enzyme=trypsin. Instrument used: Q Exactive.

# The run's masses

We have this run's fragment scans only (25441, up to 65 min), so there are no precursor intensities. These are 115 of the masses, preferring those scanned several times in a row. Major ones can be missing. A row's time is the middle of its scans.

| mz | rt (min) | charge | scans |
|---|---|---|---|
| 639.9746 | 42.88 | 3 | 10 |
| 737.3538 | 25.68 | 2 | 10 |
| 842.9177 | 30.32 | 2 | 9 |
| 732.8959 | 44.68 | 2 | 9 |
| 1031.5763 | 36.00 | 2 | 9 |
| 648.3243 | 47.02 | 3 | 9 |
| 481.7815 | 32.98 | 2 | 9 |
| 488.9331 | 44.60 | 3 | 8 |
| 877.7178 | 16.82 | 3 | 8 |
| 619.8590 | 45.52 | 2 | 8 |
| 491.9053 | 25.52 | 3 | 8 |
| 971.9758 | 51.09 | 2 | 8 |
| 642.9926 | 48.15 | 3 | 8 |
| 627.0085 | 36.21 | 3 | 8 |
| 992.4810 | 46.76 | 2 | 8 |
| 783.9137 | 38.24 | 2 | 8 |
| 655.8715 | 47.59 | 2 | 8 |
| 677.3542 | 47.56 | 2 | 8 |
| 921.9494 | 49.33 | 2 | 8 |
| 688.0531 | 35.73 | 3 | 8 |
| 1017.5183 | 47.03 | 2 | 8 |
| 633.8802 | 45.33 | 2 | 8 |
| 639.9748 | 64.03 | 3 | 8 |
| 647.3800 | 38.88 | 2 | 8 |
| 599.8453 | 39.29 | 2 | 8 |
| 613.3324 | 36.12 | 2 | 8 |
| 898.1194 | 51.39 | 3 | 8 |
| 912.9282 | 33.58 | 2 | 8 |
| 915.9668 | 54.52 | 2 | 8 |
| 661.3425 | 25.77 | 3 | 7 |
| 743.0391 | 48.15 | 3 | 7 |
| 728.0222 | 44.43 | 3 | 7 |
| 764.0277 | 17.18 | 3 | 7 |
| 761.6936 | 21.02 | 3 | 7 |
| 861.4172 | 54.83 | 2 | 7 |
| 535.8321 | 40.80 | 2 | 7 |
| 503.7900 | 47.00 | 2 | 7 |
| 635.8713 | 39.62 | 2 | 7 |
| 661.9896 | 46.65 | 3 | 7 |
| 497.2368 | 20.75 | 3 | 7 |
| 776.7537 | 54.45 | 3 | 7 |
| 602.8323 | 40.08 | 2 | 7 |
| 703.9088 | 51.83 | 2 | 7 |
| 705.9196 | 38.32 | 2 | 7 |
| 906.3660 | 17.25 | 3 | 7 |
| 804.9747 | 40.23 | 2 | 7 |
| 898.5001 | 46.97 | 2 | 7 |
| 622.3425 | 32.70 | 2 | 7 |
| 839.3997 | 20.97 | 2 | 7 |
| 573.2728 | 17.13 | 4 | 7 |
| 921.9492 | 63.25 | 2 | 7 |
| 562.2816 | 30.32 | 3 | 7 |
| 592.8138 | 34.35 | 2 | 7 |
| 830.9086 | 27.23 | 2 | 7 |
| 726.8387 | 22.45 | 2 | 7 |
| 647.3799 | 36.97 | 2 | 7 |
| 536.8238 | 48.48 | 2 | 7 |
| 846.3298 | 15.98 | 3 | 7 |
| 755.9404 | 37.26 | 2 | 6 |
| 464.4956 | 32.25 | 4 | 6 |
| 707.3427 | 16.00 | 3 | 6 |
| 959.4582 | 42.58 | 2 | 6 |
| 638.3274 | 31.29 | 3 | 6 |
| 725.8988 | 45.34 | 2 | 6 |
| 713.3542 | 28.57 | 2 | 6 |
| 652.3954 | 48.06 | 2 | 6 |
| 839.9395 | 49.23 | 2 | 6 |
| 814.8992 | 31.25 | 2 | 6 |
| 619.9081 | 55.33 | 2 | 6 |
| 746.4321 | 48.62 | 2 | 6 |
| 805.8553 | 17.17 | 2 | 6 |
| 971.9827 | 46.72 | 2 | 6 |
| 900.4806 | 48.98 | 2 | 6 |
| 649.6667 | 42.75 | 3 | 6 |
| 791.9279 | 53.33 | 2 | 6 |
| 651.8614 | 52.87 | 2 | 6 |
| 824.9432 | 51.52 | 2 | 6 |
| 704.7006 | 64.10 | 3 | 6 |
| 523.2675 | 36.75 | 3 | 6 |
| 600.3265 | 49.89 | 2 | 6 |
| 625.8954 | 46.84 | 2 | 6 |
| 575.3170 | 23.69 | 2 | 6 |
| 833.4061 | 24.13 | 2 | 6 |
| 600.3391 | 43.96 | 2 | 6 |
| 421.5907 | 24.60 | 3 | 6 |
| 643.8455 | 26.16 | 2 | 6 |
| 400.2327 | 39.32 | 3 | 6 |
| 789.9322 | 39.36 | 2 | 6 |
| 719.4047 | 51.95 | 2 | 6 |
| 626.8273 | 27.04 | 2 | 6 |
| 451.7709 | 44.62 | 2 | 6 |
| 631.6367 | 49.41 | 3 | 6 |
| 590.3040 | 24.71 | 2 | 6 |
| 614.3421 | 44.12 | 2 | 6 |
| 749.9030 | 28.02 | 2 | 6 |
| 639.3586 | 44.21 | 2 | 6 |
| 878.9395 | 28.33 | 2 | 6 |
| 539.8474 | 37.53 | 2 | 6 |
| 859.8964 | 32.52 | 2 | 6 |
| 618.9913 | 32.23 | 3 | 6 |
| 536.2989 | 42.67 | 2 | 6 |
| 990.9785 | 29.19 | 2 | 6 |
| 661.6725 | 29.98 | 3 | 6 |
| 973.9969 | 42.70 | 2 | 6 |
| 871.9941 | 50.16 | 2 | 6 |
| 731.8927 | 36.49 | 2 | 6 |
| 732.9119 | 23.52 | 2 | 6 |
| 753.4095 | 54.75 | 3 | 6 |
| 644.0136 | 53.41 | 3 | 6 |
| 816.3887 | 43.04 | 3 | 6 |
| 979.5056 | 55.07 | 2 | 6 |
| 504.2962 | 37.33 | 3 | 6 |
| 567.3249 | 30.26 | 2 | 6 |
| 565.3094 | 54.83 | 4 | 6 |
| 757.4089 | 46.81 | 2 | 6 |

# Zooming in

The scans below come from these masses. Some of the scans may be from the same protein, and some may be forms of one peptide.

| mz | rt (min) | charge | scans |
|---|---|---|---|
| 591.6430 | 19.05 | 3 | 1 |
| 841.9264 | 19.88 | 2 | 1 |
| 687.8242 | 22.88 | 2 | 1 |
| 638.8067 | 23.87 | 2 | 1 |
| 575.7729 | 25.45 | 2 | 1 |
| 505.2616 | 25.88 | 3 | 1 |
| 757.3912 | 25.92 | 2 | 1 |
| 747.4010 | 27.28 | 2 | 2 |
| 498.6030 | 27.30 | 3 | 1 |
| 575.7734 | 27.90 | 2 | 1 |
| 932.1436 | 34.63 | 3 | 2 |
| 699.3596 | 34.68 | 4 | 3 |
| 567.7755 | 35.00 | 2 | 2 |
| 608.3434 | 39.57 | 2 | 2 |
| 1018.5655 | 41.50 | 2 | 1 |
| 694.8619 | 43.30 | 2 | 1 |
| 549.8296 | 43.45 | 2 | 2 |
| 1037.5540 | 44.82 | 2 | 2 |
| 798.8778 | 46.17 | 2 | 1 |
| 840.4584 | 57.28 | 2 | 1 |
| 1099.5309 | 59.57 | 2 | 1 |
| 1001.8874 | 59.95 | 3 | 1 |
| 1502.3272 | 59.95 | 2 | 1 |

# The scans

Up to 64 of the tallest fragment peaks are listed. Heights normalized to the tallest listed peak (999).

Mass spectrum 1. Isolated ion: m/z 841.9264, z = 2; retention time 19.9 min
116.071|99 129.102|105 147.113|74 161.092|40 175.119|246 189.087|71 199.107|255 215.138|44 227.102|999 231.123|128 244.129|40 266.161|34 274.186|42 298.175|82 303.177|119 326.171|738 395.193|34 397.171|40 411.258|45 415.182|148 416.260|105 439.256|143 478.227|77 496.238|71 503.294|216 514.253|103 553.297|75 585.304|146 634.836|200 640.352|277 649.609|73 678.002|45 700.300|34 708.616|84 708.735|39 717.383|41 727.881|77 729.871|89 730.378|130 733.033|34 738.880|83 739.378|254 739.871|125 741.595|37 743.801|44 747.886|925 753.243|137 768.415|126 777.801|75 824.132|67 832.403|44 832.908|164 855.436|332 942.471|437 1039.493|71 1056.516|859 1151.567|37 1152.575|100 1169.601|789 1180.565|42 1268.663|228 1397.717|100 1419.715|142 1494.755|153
Proposed peptide: STPEVLNSSQHSLQR (near certain, 99%)
Identified fragments: a2 161.092; y1 175.119; b2 189.087; TP internal 199.107; PE internal 227.102; y2 303.177; PEV internal 326.171; b4-H2O 397.171; b4 415.182; y3 416.260; PEVL internal 439.256; b5-H2O 496.238; y4 503.294; b5 514.253; PEVLN internal 553.297; y10 2+ 585.304; y11 2+ 634.836; y5 640.352; y13-H2O 2+ 738.880; y13-NH3 2+ 739.378; y13 2+ 747.886; y6 768.415; y7 855.436; y8 942.471; y9-NH3 1039.493; y9 1056.516; y10-NH3 1152.575; y10 1169.601; b11 1180.565; y11 1268.663; y12 1397.717; y13 1494.755

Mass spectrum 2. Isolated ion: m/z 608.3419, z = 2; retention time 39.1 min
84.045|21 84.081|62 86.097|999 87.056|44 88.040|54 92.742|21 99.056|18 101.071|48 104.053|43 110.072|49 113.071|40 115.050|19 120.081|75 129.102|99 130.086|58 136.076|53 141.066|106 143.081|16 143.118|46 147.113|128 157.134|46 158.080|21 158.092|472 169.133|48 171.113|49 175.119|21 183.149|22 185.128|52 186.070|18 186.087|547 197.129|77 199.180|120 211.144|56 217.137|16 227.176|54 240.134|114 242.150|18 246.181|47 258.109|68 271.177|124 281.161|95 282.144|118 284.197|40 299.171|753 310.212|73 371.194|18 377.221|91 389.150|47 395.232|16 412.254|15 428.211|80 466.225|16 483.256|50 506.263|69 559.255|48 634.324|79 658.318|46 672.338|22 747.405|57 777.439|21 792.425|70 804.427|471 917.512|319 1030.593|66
Proposed peptide: NALIGLQEMVK (near certain, 99%)
Identified fragments: E-H2O immonium 84.045; K-NH3 immonium 84.081; L/I immonium 86.097; a1 87.056; Q immonium 101.071; M immonium 104.053; y1-H2O 129.102; y1-NH3 130.086; IG-CO internal 143.118; y1 147.113; AL-CO internal 157.134; a2 158.092; IG internal 171.113; AL internal 185.128; b2 186.087; LI-CO internal 199.180; LI internal 227.176; LQ internal 242.150; y2 246.181; QE internal 258.109; a3 271.177; b3-H2O 281.161; b3-NH3 282.144; LIG internal 284.197; b3 299.171; LQE internal 371.194; y3 377.221; QEM internal 389.150; b4-NH3 395.232; b4 412.254; GLQE internal 428.211; y4 506.263; y5 634.324; y6 747.405; y7 804.427; y8 917.512; y9 1030.593

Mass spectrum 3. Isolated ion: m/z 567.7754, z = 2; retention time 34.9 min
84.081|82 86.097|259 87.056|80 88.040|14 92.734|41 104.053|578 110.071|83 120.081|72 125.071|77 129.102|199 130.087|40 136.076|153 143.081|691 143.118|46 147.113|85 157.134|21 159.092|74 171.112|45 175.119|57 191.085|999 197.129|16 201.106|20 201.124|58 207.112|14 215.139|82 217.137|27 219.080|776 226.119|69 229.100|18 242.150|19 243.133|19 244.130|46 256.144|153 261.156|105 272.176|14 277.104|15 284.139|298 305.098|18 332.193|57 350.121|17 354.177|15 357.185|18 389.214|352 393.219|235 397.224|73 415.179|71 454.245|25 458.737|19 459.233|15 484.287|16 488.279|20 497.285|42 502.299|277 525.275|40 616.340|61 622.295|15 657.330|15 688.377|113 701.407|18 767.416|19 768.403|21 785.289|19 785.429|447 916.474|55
Proposed peptide: SMMPWIGANK (near certain, 99%)
Identified fragments: K-NH3 immonium 84.081; L/I immonium 86.097; N immonium 87.056; M immonium 104.053; y1-H2O 129.102; y1-NH3 130.087; IG-CO internal 143.118; y1 147.113; W immonium 159.092; IG internal 171.112; a2 191.085; MP-CO internal 201.106; b2 219.080; MP internal 229.100; IGA internal 242.150; y2-NH3 244.130; PW-CO internal 256.144; y2 261.156; PW internal 284.139; y3 332.193; b3 350.121; y4 389.214; y7 2+ 393.219; PWI internal 397.224; MPW internal 415.179; PWIG internal 454.245; y8 2+ 458.737; y5 502.299; y6 688.377; y7-NH3 768.403; y7 785.429; y8 916.474

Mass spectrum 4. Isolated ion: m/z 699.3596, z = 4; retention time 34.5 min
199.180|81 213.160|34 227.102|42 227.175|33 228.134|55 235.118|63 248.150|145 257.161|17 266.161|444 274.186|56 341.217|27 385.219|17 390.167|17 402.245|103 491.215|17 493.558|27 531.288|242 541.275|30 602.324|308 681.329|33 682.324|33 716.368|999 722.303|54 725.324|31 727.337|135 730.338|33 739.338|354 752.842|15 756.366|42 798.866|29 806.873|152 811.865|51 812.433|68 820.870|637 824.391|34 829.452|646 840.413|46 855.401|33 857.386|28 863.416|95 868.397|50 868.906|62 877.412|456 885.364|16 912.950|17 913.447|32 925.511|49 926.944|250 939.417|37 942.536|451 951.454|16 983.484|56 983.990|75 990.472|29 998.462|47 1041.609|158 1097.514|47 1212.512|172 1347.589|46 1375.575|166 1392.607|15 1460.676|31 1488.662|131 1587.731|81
Proposed peptide: HKPEYTPHVDTGDYIVIINAEQVR (near certain, 99%)
Identified fragments: II-CO internal 199.180; IV internal 213.160; PE internal 227.102; II internal 227.175; IN internal 228.134; PH internal 235.118; b2-H2O 248.150; y2-NH3 257.161; b2 266.161; y2 274.186; IIN internal 341.217; y3-NH3 385.219; PEY internal 390.167; y3 402.245; PEYT internal 491.215; y4 531.288; y5 602.324; y6 716.368; PEYTPH internal 725.324; b13-H2O 2+ 730.338; b13 2+ 739.338; b6 756.366; b14-H2O 2+ 811.865; b14 2+ 820.870; y7 829.452; b15-NH3 2+ 868.906; b15 2+ 877.412; y8-NH3 925.511; b16 2+ 926.944; y8 942.536; b17 2+ 983.484; b17 2+ M+1 983.990; b8 990.472; y9 1041.609

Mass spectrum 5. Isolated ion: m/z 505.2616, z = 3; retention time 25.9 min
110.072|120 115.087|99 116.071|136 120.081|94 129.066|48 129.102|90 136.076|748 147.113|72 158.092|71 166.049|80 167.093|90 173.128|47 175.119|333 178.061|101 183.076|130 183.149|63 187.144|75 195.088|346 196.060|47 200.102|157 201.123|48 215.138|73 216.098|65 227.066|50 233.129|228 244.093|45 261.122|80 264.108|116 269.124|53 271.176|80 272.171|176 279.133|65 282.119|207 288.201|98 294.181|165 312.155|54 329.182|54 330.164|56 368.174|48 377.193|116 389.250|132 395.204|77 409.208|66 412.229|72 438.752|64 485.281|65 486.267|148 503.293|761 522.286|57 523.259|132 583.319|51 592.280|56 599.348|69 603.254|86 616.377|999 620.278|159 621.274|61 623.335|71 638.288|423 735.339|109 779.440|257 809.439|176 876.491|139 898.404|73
Proposed peptide: GHSLQDPYLNTLR (near certain, 99%)
Identified fragments: H immonium 110.072; Y immonium 136.076; y1-NH3 158.092; a2 167.093; SL-CO internal 173.128; y1 175.119; TL-CO internal 187.144; b2 195.088; SL internal 201.123; TL internal 215.138; NT internal 216.098; PY-CO internal 233.129; QD internal 244.093; PY internal 261.122; b3-H2O 264.108; y2-NH3 271.176; b3 282.119; y2 288.201; SLQ internal 329.182; b7 2+ 368.174; b4-H2O 377.193; y3 389.250; b4 395.204; y7 2+ 438.752; y4-H2O 485.281; y4-NH3 486.267; y4 503.293; b5 523.259; y5-NH3 599.348; y5 616.377; b6-H2O 620.278; b6 638.288; b7 735.339; y6 779.440; y7 876.491; b8 898.404

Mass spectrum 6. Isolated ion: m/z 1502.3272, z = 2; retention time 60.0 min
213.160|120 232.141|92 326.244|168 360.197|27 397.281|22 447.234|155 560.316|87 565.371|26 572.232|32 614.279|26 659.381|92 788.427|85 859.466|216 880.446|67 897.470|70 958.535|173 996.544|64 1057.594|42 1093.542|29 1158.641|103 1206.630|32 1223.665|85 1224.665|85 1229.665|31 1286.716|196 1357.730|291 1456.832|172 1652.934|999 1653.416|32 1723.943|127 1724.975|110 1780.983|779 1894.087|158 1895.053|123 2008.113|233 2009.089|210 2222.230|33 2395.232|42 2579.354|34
Proposed peptide: VLLVANGDDVNIGAPVVAGATVVAEVISQGR (near certain, 99%)
Identified fragments: b2 213.160; y2 232.141; b3 326.244; y3 360.197; LLVA internal 397.281; y4 447.234; y5 560.316; y6 659.381; y7 788.427; y8 859.466; b9-NH3 880.446; b9 897.470; y9 958.535; b10 996.544; y10 1057.594; b11-NH3 1093.542; y11 1158.641; b12-NH3 1206.630; b12 1223.665; b12 M+1 1224.665; y12 1229.665; y13 1286.716; y14 1357.730; y15 1456.832; y17 1652.934; y18 1723.943; y19 1780.983; y20 1894.087; y21 2008.113; y23 2222.230; y27 2579.354

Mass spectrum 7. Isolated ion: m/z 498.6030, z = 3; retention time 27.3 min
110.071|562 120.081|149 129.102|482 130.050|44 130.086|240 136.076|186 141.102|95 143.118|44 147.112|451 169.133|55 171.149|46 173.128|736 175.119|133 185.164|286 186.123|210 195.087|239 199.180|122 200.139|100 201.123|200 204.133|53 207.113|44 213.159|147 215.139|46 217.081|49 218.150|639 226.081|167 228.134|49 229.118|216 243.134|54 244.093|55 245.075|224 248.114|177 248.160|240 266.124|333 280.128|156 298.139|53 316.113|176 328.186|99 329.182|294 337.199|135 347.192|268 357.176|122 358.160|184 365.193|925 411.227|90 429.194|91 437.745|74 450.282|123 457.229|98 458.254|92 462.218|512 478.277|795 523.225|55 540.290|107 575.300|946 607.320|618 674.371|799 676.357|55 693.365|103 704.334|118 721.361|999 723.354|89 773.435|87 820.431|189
Proposed peptide: unknown

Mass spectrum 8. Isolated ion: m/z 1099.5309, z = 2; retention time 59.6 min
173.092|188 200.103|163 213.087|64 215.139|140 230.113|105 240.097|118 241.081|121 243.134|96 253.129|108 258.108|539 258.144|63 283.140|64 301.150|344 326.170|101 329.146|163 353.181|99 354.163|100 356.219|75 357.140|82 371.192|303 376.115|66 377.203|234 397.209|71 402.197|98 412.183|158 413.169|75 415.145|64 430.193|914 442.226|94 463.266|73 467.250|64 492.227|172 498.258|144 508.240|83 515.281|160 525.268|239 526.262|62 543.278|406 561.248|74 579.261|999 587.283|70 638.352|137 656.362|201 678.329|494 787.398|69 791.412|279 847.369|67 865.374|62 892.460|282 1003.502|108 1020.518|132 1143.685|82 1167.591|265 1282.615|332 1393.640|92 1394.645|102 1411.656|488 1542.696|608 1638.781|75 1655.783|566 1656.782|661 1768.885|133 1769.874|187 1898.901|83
Proposed peptide: TAQEILM(ox)ADFQTLVTDTER (very likely, 90%)
Identified fragments: b2 173.092; b3-H2O 283.140; b3 301.150; AQE internal 329.146; QEI-H2O internal 353.181; EIL internal 356.219; QEI internal 371.192; a4 402.197; b4-H2O 412.183; b4-NH3 413.169; b4 430.193; AQEI internal 442.226; a5 515.281; b5-H2O 525.268; b5 543.278; b6-H2O 638.352; b6 656.362; y13 1542.696; y14-NH3 1638.781; y14 1655.783; y14 M+1 1656.782; y15 1768.885; y15 M+1 1769.874

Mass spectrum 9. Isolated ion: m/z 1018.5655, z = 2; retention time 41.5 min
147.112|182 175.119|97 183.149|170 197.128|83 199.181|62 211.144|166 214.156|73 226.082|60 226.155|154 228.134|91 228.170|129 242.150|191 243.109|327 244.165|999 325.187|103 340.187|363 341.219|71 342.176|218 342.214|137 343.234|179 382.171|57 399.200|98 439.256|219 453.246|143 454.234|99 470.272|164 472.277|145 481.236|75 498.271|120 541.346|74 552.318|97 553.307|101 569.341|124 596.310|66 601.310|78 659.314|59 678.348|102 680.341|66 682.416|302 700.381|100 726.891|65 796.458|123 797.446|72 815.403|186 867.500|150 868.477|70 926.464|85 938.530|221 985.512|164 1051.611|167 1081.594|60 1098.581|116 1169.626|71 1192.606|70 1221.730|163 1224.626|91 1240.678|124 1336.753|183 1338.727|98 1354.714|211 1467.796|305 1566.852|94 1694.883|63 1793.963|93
Proposed peptide: VKNQVMDGLLAANPIEVPK (near certain, 99%)
Identified fragments: y1 147.112; VP internal 197.128; b2-NH3 211.144; y2-H2O 226.155; QV internal 228.134; b2 228.170; NQ internal 243.109; y2 244.165; b3-NH3 325.187; PIE internal 340.187; NQV internal 342.176; b3 342.214; y3 343.234; PIEV internal 439.256; b4-NH3 453.246; b4 470.272; y4 472.277; a5 541.346; b5-NH3 552.318; b5 569.341; y6 682.416; b6 700.381; y7 796.458; b7 815.403; y8 867.500; y9 938.530; b9 985.512; y10 1051.611; b10 1098.581; b11 1169.626; y12 1221.730; b12 1240.678; y13 1336.753; b13 1354.714; y14 1467.796; y15 1566.852

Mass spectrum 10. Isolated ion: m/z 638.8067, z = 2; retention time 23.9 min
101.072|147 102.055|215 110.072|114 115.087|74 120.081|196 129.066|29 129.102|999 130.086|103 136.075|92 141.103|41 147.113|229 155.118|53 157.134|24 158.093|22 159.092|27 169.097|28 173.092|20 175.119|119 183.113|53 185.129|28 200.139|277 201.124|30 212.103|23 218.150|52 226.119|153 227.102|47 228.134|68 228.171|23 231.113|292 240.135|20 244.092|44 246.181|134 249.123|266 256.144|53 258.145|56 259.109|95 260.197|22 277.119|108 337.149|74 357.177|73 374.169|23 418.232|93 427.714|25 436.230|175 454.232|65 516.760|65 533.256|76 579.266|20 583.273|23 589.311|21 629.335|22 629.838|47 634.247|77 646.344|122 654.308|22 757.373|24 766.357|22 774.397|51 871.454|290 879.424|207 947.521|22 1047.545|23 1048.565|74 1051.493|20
Proposed peptide: EFEPQLDE(me)GAK (very likely, 85%)
Identified fragments: Q immonium 101.072; a1 102.055; F immonium 120.081; y1-H2O 129.102; y1-NH3 130.086; y1 147.113; y2-H2O 200.139; y2-NH3 201.124; y2 218.150; a2 249.123; y3-NH3 258.145; b2-H2O 259.109; b2 277.119; QLD internal 357.177; FEP internal 374.169; y4 418.232; y8-NH3 2+ 427.714; y8 2+ 436.230; PQLD internal 454.232; y5 533.256; y6 646.344; PQLDE(me)G internal 654.308; y7-NH3 757.373; y7 774.397; y8 871.454

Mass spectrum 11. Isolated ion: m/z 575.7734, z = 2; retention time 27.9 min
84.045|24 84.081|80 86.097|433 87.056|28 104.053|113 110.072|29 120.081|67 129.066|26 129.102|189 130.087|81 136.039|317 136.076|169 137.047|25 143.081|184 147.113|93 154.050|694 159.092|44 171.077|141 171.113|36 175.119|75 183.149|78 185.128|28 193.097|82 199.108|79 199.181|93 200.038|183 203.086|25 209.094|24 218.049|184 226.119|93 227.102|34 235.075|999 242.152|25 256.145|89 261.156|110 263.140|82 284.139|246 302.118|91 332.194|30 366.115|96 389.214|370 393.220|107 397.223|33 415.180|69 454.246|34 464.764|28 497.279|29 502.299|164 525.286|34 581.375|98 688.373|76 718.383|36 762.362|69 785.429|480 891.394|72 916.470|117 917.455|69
Compared with scan 3, this peptide measures about 16.00 Da heavier. Shared peaks include that scan's y2, y3, y4, y5, y6, y7, y7 2+ and y8. Moved by the same mass: that scan's b2 to 235.075, b3 to 366.115.
Proposed peptide: SM(ox)MPWIGANK (near certain, 99%)
Identified fragments: K-NH3 immonium 84.081; L/I immonium 86.097; N immonium 87.056; M immonium 104.053; GA internal 129.066; y1-H2O 129.102; y1-NH3 130.087; y1 147.113; W immonium 159.092; b2-CH4SO 171.077; IG internal 171.113; b2 235.075; IGA internal 242.152; PW-CO internal 256.145; y2 261.156; PW internal 284.139; b3-CH4SO 302.118; y3 332.194; b3 366.115; y4 389.214; y7 2+ 393.220; PWI internal 397.223; MPW internal 415.180; PWIG internal 454.246; y5 502.299; PWIGA internal 525.286; y6 688.373; y7 785.429; y8 916.470

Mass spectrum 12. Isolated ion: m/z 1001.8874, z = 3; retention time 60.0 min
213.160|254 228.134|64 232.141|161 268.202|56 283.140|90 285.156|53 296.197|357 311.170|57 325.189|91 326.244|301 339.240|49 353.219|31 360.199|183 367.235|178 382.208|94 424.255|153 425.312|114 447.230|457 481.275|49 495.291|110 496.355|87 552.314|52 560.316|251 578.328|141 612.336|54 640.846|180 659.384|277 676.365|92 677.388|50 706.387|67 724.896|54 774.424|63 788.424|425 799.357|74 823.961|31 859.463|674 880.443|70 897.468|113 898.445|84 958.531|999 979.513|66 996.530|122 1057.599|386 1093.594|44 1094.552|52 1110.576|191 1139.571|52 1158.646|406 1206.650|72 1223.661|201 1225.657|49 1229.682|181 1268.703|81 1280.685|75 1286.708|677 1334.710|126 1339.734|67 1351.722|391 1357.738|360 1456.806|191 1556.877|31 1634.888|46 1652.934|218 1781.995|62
Same neutral mass as scan 6, at another charge and at about the same time. Recurring here: that scan's y9, y10, y11, y12, y13, y14, y15 and y17.
Proposed peptide: VLLVANGDDVNIGAPVVAGATVVAEVISQGR (near certain, 99%)
Identified fragments: b2 213.160; NI internal 228.134; y2 232.141; VAN internal 285.156; PVV internal 296.197; GAPV internal 325.189; b3 326.244; y3 360.199; APVV internal 367.235; PVVAG internal 424.255; b4 425.312; y4 447.230; PVVAGA internal 495.291; y5 560.316; y6 659.384; y7 788.424; y8 859.463; b9-NH3 880.443; b9 897.468; y9 958.531; b10-NH3 979.513; b10 996.530; y10 1057.599; b11 1110.576; y11 1158.646; b12 1223.661; y12 1229.682; y13-H2O 1268.703; b13 1280.685; y13 1286.708; b14 1351.722; y14 1357.738; y15 1456.806; y17 1652.934

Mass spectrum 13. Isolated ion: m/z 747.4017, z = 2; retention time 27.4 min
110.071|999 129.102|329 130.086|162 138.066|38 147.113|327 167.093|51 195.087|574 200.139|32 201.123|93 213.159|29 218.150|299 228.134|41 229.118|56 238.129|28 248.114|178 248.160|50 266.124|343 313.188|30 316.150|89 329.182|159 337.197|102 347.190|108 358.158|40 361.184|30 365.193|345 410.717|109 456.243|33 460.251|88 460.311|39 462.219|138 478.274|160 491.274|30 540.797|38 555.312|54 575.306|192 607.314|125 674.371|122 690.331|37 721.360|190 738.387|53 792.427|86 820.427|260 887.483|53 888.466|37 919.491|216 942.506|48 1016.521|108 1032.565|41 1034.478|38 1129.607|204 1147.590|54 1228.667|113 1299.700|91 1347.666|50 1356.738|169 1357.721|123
Proposed peptide: no confident match

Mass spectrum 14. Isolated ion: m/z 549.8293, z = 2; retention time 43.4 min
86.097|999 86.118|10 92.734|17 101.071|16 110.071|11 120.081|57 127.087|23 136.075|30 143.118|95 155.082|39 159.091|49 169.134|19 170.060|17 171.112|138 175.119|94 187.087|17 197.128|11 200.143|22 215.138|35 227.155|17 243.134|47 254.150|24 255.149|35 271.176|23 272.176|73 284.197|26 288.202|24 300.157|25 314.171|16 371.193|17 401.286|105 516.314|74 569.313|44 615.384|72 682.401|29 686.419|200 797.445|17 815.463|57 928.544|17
Proposed peptide: IGIEAVDLLR (near certain, 99%)
Identified fragments: L/I immonium 86.097; a2 143.118; b2 171.112; y1 175.119; IE-CO internal 215.138; IE internal 243.134; y2-NH3 271.176; b3 284.197; y2 288.202; GIE internal 300.157; IEA internal 314.171; GIEA internal 371.193; y3 401.286; y4 516.314; y5 615.384; y6 686.419; y7-H2O 797.445; y7 815.463; y8 928.544

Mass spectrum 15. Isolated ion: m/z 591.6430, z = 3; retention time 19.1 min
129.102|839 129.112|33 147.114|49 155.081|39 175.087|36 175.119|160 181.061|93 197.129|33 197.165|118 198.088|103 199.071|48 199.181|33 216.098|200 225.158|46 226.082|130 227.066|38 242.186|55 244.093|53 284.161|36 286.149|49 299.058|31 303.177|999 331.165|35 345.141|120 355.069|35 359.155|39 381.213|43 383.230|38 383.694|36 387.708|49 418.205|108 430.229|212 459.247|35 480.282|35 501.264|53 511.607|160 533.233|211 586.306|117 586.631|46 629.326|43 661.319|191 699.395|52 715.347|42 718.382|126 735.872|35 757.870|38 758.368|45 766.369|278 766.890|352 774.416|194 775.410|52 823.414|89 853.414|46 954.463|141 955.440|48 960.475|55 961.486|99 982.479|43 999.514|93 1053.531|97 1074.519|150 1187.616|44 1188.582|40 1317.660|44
Proposed peptide: KLSQELNGELKDDQR (near certain, 99%)
Identified fragments: y1 175.119; SQ-H2O internal 198.088; SQ internal 216.098; b2-NH3 225.158; b2 242.186; DQ internal 244.093; y2-NH3 286.149; y2 303.177; y5 2+ 331.165; SQE internal 345.141; KDD internal 359.155; y6 2+ 387.708; y3 418.205; y4 533.233; y5 661.319; b6 699.395; b13 2+ 735.872; y13-NH3 2+ 757.870; y13-NH3 2+ M+1 758.368; y13 2+ 766.369; y6 774.416; y8 960.475; b9-NH3 982.479; b9 999.514; y9 1074.519; y10 1187.616

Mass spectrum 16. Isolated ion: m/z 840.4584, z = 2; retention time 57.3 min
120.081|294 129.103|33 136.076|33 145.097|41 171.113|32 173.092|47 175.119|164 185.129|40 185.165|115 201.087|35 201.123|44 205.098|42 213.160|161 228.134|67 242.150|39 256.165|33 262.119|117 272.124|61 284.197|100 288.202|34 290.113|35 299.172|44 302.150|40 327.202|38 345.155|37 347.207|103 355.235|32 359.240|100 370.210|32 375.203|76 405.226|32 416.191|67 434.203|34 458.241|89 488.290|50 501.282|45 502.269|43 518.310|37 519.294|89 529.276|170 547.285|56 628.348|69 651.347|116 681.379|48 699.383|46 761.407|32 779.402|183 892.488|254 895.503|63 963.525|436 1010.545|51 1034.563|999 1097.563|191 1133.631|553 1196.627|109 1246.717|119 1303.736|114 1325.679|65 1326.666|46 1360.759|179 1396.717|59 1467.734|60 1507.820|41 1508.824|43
Proposed peptide: ATFGGLVAALQYEALR (near certain, 99%)
Identified fragments: F immonium 120.081; Y immonium 136.076; a2 145.097; GL internal 171.113; b2 173.092; y1 175.119; AL internal 185.129; LV-CO internal 185.165; EA internal 201.087; FG internal 205.098; LV internal 213.160; GGL internal 228.134; LQ internal 242.150; AAL internal 256.165; FGG internal 262.119; LVA internal 284.197; y2 288.202; b3-H2O 302.150; GGLV internal 327.202; LVAA internal 355.235; y3 359.240; FGGL internal 375.203; b5-H2O 416.191; b5 434.203; a6 519.294; b6-H2O 529.276; b6 547.285; b7-H2O 628.348; y5 651.347; b8-H2O 699.383; y6 779.402; y7 892.488; y8 963.525; y9 1034.563; y10 1133.631; y11 1246.717; y12 1303.736; y13 1360.759; y14 1507.820; y14 M+1 1508.824

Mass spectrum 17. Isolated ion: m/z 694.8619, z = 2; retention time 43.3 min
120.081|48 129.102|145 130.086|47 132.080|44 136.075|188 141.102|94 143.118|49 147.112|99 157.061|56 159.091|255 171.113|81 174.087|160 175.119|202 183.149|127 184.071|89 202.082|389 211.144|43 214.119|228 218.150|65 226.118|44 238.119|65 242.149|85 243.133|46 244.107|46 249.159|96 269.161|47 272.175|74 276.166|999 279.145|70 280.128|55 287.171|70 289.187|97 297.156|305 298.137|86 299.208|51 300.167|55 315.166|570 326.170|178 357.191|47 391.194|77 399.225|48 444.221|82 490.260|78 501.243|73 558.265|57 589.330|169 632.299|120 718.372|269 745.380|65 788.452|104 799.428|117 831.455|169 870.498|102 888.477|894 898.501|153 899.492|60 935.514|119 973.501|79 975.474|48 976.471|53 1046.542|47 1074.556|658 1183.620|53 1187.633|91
Proposed peptide: NSLWGLDIVDTR (near certain, 99%)
Identified fragments: GL-CO internal 143.118; W immonium 159.091; GL internal 171.113; a2 174.087; y1 175.119; b2-H2O 184.071; b2 202.082; WG internal 244.107; y2 276.166; a3 287.171; b3-H2O 297.156; b3-NH3 298.137; b3 315.166; LWG internal 357.191; y3 391.194; GLDI internal 399.225; SLWG internal 444.221; y4 490.260; b4 501.243; b5 558.265; y6 718.372; y7 831.455; y8 888.477; y9 1074.556; y10 1187.633

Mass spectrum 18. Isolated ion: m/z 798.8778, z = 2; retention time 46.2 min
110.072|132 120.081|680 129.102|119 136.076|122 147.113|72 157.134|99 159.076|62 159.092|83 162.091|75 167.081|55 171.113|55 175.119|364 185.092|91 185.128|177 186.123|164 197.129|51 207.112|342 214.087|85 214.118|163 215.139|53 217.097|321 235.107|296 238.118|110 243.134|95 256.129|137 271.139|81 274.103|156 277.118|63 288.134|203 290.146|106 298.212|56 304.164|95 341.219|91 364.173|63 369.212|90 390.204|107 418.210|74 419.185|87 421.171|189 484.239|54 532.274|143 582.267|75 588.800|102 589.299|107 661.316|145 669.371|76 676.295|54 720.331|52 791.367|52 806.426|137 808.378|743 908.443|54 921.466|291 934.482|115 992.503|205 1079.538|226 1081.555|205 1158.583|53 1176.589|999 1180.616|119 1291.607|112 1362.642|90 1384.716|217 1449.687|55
Proposed peptide: FSADPSAIFEIDER (near certain, 99%)
Identified fragments: F immonium 120.081; AI-CO internal 157.134; SA internal 159.076; PS-H2O internal 167.081; y1 175.119; PS internal 185.092; AI internal 185.128; a2 207.112; EI-CO internal 215.139; b2-H2O 217.097; b2 235.107; PSA-H2O internal 238.118; EI internal 243.134; PSA internal 256.129; SAD internal 274.103; FE internal 277.118; b3-H2O 288.134; y2 304.164; PSAI internal 369.212; IFE internal 390.204; y3 419.185; b4 421.171; y4 532.274; y10 2+ 588.800; y10 2+ M+1 589.299; y5 661.316; b7 676.295; y6-NH3 791.367; y6 808.378; y7 921.466; y8 992.503; y9 1079.538; y10-H2O 1158.583; y10 1176.589; y11 1291.607; y12 1362.642; y13 1449.687

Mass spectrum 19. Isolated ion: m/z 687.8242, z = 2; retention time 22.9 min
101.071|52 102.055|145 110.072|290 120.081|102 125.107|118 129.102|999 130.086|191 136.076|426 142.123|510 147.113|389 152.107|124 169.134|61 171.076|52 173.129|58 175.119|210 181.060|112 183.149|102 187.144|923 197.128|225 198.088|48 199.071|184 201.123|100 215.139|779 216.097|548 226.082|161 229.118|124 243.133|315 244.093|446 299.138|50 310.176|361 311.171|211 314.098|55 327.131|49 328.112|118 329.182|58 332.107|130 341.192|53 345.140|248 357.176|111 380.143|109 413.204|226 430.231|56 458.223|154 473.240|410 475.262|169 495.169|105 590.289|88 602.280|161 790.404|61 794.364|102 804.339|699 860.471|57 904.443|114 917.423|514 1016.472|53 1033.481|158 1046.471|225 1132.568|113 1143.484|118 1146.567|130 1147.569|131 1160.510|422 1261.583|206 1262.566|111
Proposed peptide: ITNEIDSEYYK (near certain, 99%)
Identified fragments: E immonium 102.055; y1-H2O 129.102; y1-NH3 130.086; Y immonium 136.076; y1 147.113; a2 187.144; b2-H2O 197.128; TN-H2O internal 198.088; ID-CO internal 201.123; b2 215.139; TN internal 216.097; NE-H2O internal 226.082; ID internal 229.118; EI internal 243.133; NE internal 244.093; YY-CO internal 299.138; y2 310.176; b3-H2O 311.171; DSE-H2O internal 314.098; YY internal 327.131; b3 329.182; DSE internal 332.107; TNE internal 345.140; NEI internal 357.176; SEY internal 380.143; a4 430.231; b4 458.223; y3 473.240; DSEY internal 495.169; y4 602.280; y6 804.339; y7 917.423; y8 1046.471; y9-NH3 1143.484; y9 1160.510

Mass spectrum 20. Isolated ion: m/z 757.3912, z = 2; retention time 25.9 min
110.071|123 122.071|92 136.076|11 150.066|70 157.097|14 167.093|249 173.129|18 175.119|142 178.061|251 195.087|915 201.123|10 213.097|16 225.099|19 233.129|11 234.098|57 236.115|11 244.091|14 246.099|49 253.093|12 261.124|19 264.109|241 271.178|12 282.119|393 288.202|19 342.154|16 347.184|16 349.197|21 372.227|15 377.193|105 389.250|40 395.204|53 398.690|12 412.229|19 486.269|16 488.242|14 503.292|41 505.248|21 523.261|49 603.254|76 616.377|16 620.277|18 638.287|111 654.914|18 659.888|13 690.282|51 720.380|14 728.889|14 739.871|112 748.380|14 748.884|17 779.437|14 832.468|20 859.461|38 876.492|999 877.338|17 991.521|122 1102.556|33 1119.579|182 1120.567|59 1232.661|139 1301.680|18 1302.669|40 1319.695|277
The same neutral mass as scan 5, at another charge and at about the same time. Recurring here: that scan's b6, y1, y2, y3, y4, y5, y6 and y7.
Proposed peptide: GHSLQDPYLNTLR (near certain, 99%)
Identified fragments: H immonium 110.071; Y immonium 136.076; a2 167.093; SL-CO internal 173.129; y1 175.119; b2 195.087; SL internal 201.123; HS internal 225.099; PY-CO internal 233.129; QD internal 244.091; PY internal 261.124; b3-H2O 264.109; y2-NH3 271.178; b3 282.119; y2 288.202; y3-NH3 372.227; b4-H2O 377.193; y3 389.250; b4 395.204; y4-NH3 486.269; y4 503.292; b5-H2O 505.248; b5 523.261; y5 616.377; b6-H2O 620.277; b6 638.287; parent-H2O 2+ 748.380; parent-NH3 2+ 748.884; y6 779.437; y7-NH3 859.461; y7 876.492; y8 991.521; y9-NH3 1102.556; y9 1119.579; y10 1232.661; y11-H2O 1301.680; y11-NH3 1302.669; y11 1319.695

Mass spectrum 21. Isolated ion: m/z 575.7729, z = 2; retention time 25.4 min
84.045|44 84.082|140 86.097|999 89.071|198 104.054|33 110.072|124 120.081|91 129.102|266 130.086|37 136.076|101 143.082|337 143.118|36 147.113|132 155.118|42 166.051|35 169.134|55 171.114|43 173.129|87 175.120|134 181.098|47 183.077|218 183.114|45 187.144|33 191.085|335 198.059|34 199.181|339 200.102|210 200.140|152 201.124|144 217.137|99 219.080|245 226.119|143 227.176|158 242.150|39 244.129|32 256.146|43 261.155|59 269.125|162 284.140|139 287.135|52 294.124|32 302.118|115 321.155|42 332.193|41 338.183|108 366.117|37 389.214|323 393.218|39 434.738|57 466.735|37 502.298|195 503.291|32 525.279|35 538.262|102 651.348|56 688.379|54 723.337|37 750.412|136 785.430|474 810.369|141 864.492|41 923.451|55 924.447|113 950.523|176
The same precursor as scan 11, but 2 min earlier. A modification may sit on another residue here, which would move the fragments between the two sites. The peaks in common include scan 11's y1, y2, y3, y4, y5, y6, y7 and y7 2+.
Proposed peptide: SMM(ox)PWIGANK (near certain, 99%)
Identified fragments: K-NH3 immonium 84.082; L/I immonium 86.097; M immonium 104.054; y1-H2O 129.102; y1-NH3 130.086; y1 147.113; a2 191.085; b2 219.080; IGA internal 242.150; y2-NH3 244.129; y2 261.155; b3-CH4SO 302.118; y3 332.193; b3 366.117; y4 389.214; y7 2+ 393.218; y8-CH4SO 2+ 434.738; y8 2+ 466.735; y5 502.298; PWIGA internal 525.279; y6 688.379; y7 785.430
Apparently also in the isolation window: AQSIVIAEYR (2+), giving y1 175.120; b2 200.102; b3 287.135; y2 338.183; y4 538.262; y5 651.348; y6 750.412

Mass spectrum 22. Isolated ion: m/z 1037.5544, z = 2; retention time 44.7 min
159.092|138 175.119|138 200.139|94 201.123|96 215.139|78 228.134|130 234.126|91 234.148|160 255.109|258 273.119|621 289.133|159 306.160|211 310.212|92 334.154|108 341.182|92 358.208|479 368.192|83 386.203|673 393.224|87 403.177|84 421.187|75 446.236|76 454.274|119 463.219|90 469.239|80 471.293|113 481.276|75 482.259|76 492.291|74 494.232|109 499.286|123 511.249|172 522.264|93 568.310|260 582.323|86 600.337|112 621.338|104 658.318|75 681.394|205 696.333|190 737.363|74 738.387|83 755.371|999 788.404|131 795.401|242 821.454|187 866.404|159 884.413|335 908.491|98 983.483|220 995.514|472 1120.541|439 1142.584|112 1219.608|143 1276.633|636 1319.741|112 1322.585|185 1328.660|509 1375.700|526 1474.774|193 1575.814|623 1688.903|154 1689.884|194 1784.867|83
Proposed peptide: unassigned

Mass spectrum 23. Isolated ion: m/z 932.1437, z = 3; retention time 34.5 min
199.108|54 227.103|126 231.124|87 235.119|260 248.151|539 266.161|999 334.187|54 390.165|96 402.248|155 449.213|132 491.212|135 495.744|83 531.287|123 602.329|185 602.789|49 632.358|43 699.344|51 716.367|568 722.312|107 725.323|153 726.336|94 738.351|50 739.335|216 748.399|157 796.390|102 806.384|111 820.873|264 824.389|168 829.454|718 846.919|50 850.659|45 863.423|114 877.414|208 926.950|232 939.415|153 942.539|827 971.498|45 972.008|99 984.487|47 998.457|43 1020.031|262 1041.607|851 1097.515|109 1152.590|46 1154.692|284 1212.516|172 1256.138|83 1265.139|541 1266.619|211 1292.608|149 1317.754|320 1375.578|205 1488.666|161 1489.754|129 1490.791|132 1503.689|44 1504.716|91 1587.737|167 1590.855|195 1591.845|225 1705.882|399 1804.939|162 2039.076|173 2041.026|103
The same neutral mass as scan 4, in a different charge state and at about the same time. The peaks in common include scan 4's b16 2+, y3, y4, y5, y6, y7, y8 and y9.
Proposed peptide: HKPEYTPHVDTGDYIVIINAEQVR (near certain, 99%)
Identified fragments: TP internal 199.108; PE internal 227.103; PH internal 235.119; b2-H2O 248.151; b2 266.161; PHV internal 334.187; PEY internal 390.165; y3 402.248; PHVD internal 449.213; PEYT internal 491.212; b8 2+ 495.744; y4 531.287; y5 602.329; b10 2+ 602.789; y6-NH3 699.344; y6 716.367; PEYTPH internal 725.323; b6-H2O 738.351; b13 2+ 739.335; b14 2+ 820.873; y7 829.454; b15 2+ 877.414; b16 2+ 926.950; y8 942.539; y17 2+ 971.498; y17 2+ M+1 972.008; y18 2+ 1020.031; y9 1041.607; y10 1154.692; y22-H2O 2+ 1256.138; y22 2+ 1265.139; y11 1317.754; y14 1590.855; y14 M+1 1591.845; y15 1705.882; y16 1804.939; y18 2039.076

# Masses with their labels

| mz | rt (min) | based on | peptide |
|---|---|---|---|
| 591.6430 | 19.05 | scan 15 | KLSQELNGELKDDQR |
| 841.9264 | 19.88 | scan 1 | STPEVLNSSQHSLQR |
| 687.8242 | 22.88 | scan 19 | ITNEIDSEYYK |
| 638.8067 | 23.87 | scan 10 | EFEPQLDE(me)GAK |
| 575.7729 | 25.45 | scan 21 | SMM(ox)PWIGANK |
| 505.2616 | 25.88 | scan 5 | GHSLQDPYLNTLR |
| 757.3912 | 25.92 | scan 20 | GHSLQDPYLNTLR |
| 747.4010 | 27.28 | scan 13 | unassigned |
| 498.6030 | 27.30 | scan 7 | unassigned |
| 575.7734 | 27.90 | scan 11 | SM(ox)MPWIGANK |
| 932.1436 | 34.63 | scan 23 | HKPEYTPHVDTGDYIVIINAEQVR |
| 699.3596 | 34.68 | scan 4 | HKPEYTPHVDTGDYIVIINAEQVR |
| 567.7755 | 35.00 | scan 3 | SMMPWIGANK |
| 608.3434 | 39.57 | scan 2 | NALIGLQEMVK |
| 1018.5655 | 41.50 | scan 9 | VKNQVMDGLLAANPIEVPK |
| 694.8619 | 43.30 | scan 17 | NSLWGLDIVDTR |
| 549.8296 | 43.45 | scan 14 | IGIEAVDLLR |
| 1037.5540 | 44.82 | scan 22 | unassigned |
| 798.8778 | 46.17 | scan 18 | FSADPSAIFEIDER |
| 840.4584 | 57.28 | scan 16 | ATFGGLVAALQYEALR |
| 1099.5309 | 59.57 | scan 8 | TAQEILM(ox)ADFQTLVTDTER |
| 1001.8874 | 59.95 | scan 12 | VLLVANGDDVNIGAPVVAGATVVAEVISQGR |
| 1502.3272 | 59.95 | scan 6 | VLLVANGDDVNIGAPVVAGATVVAEVISQGR |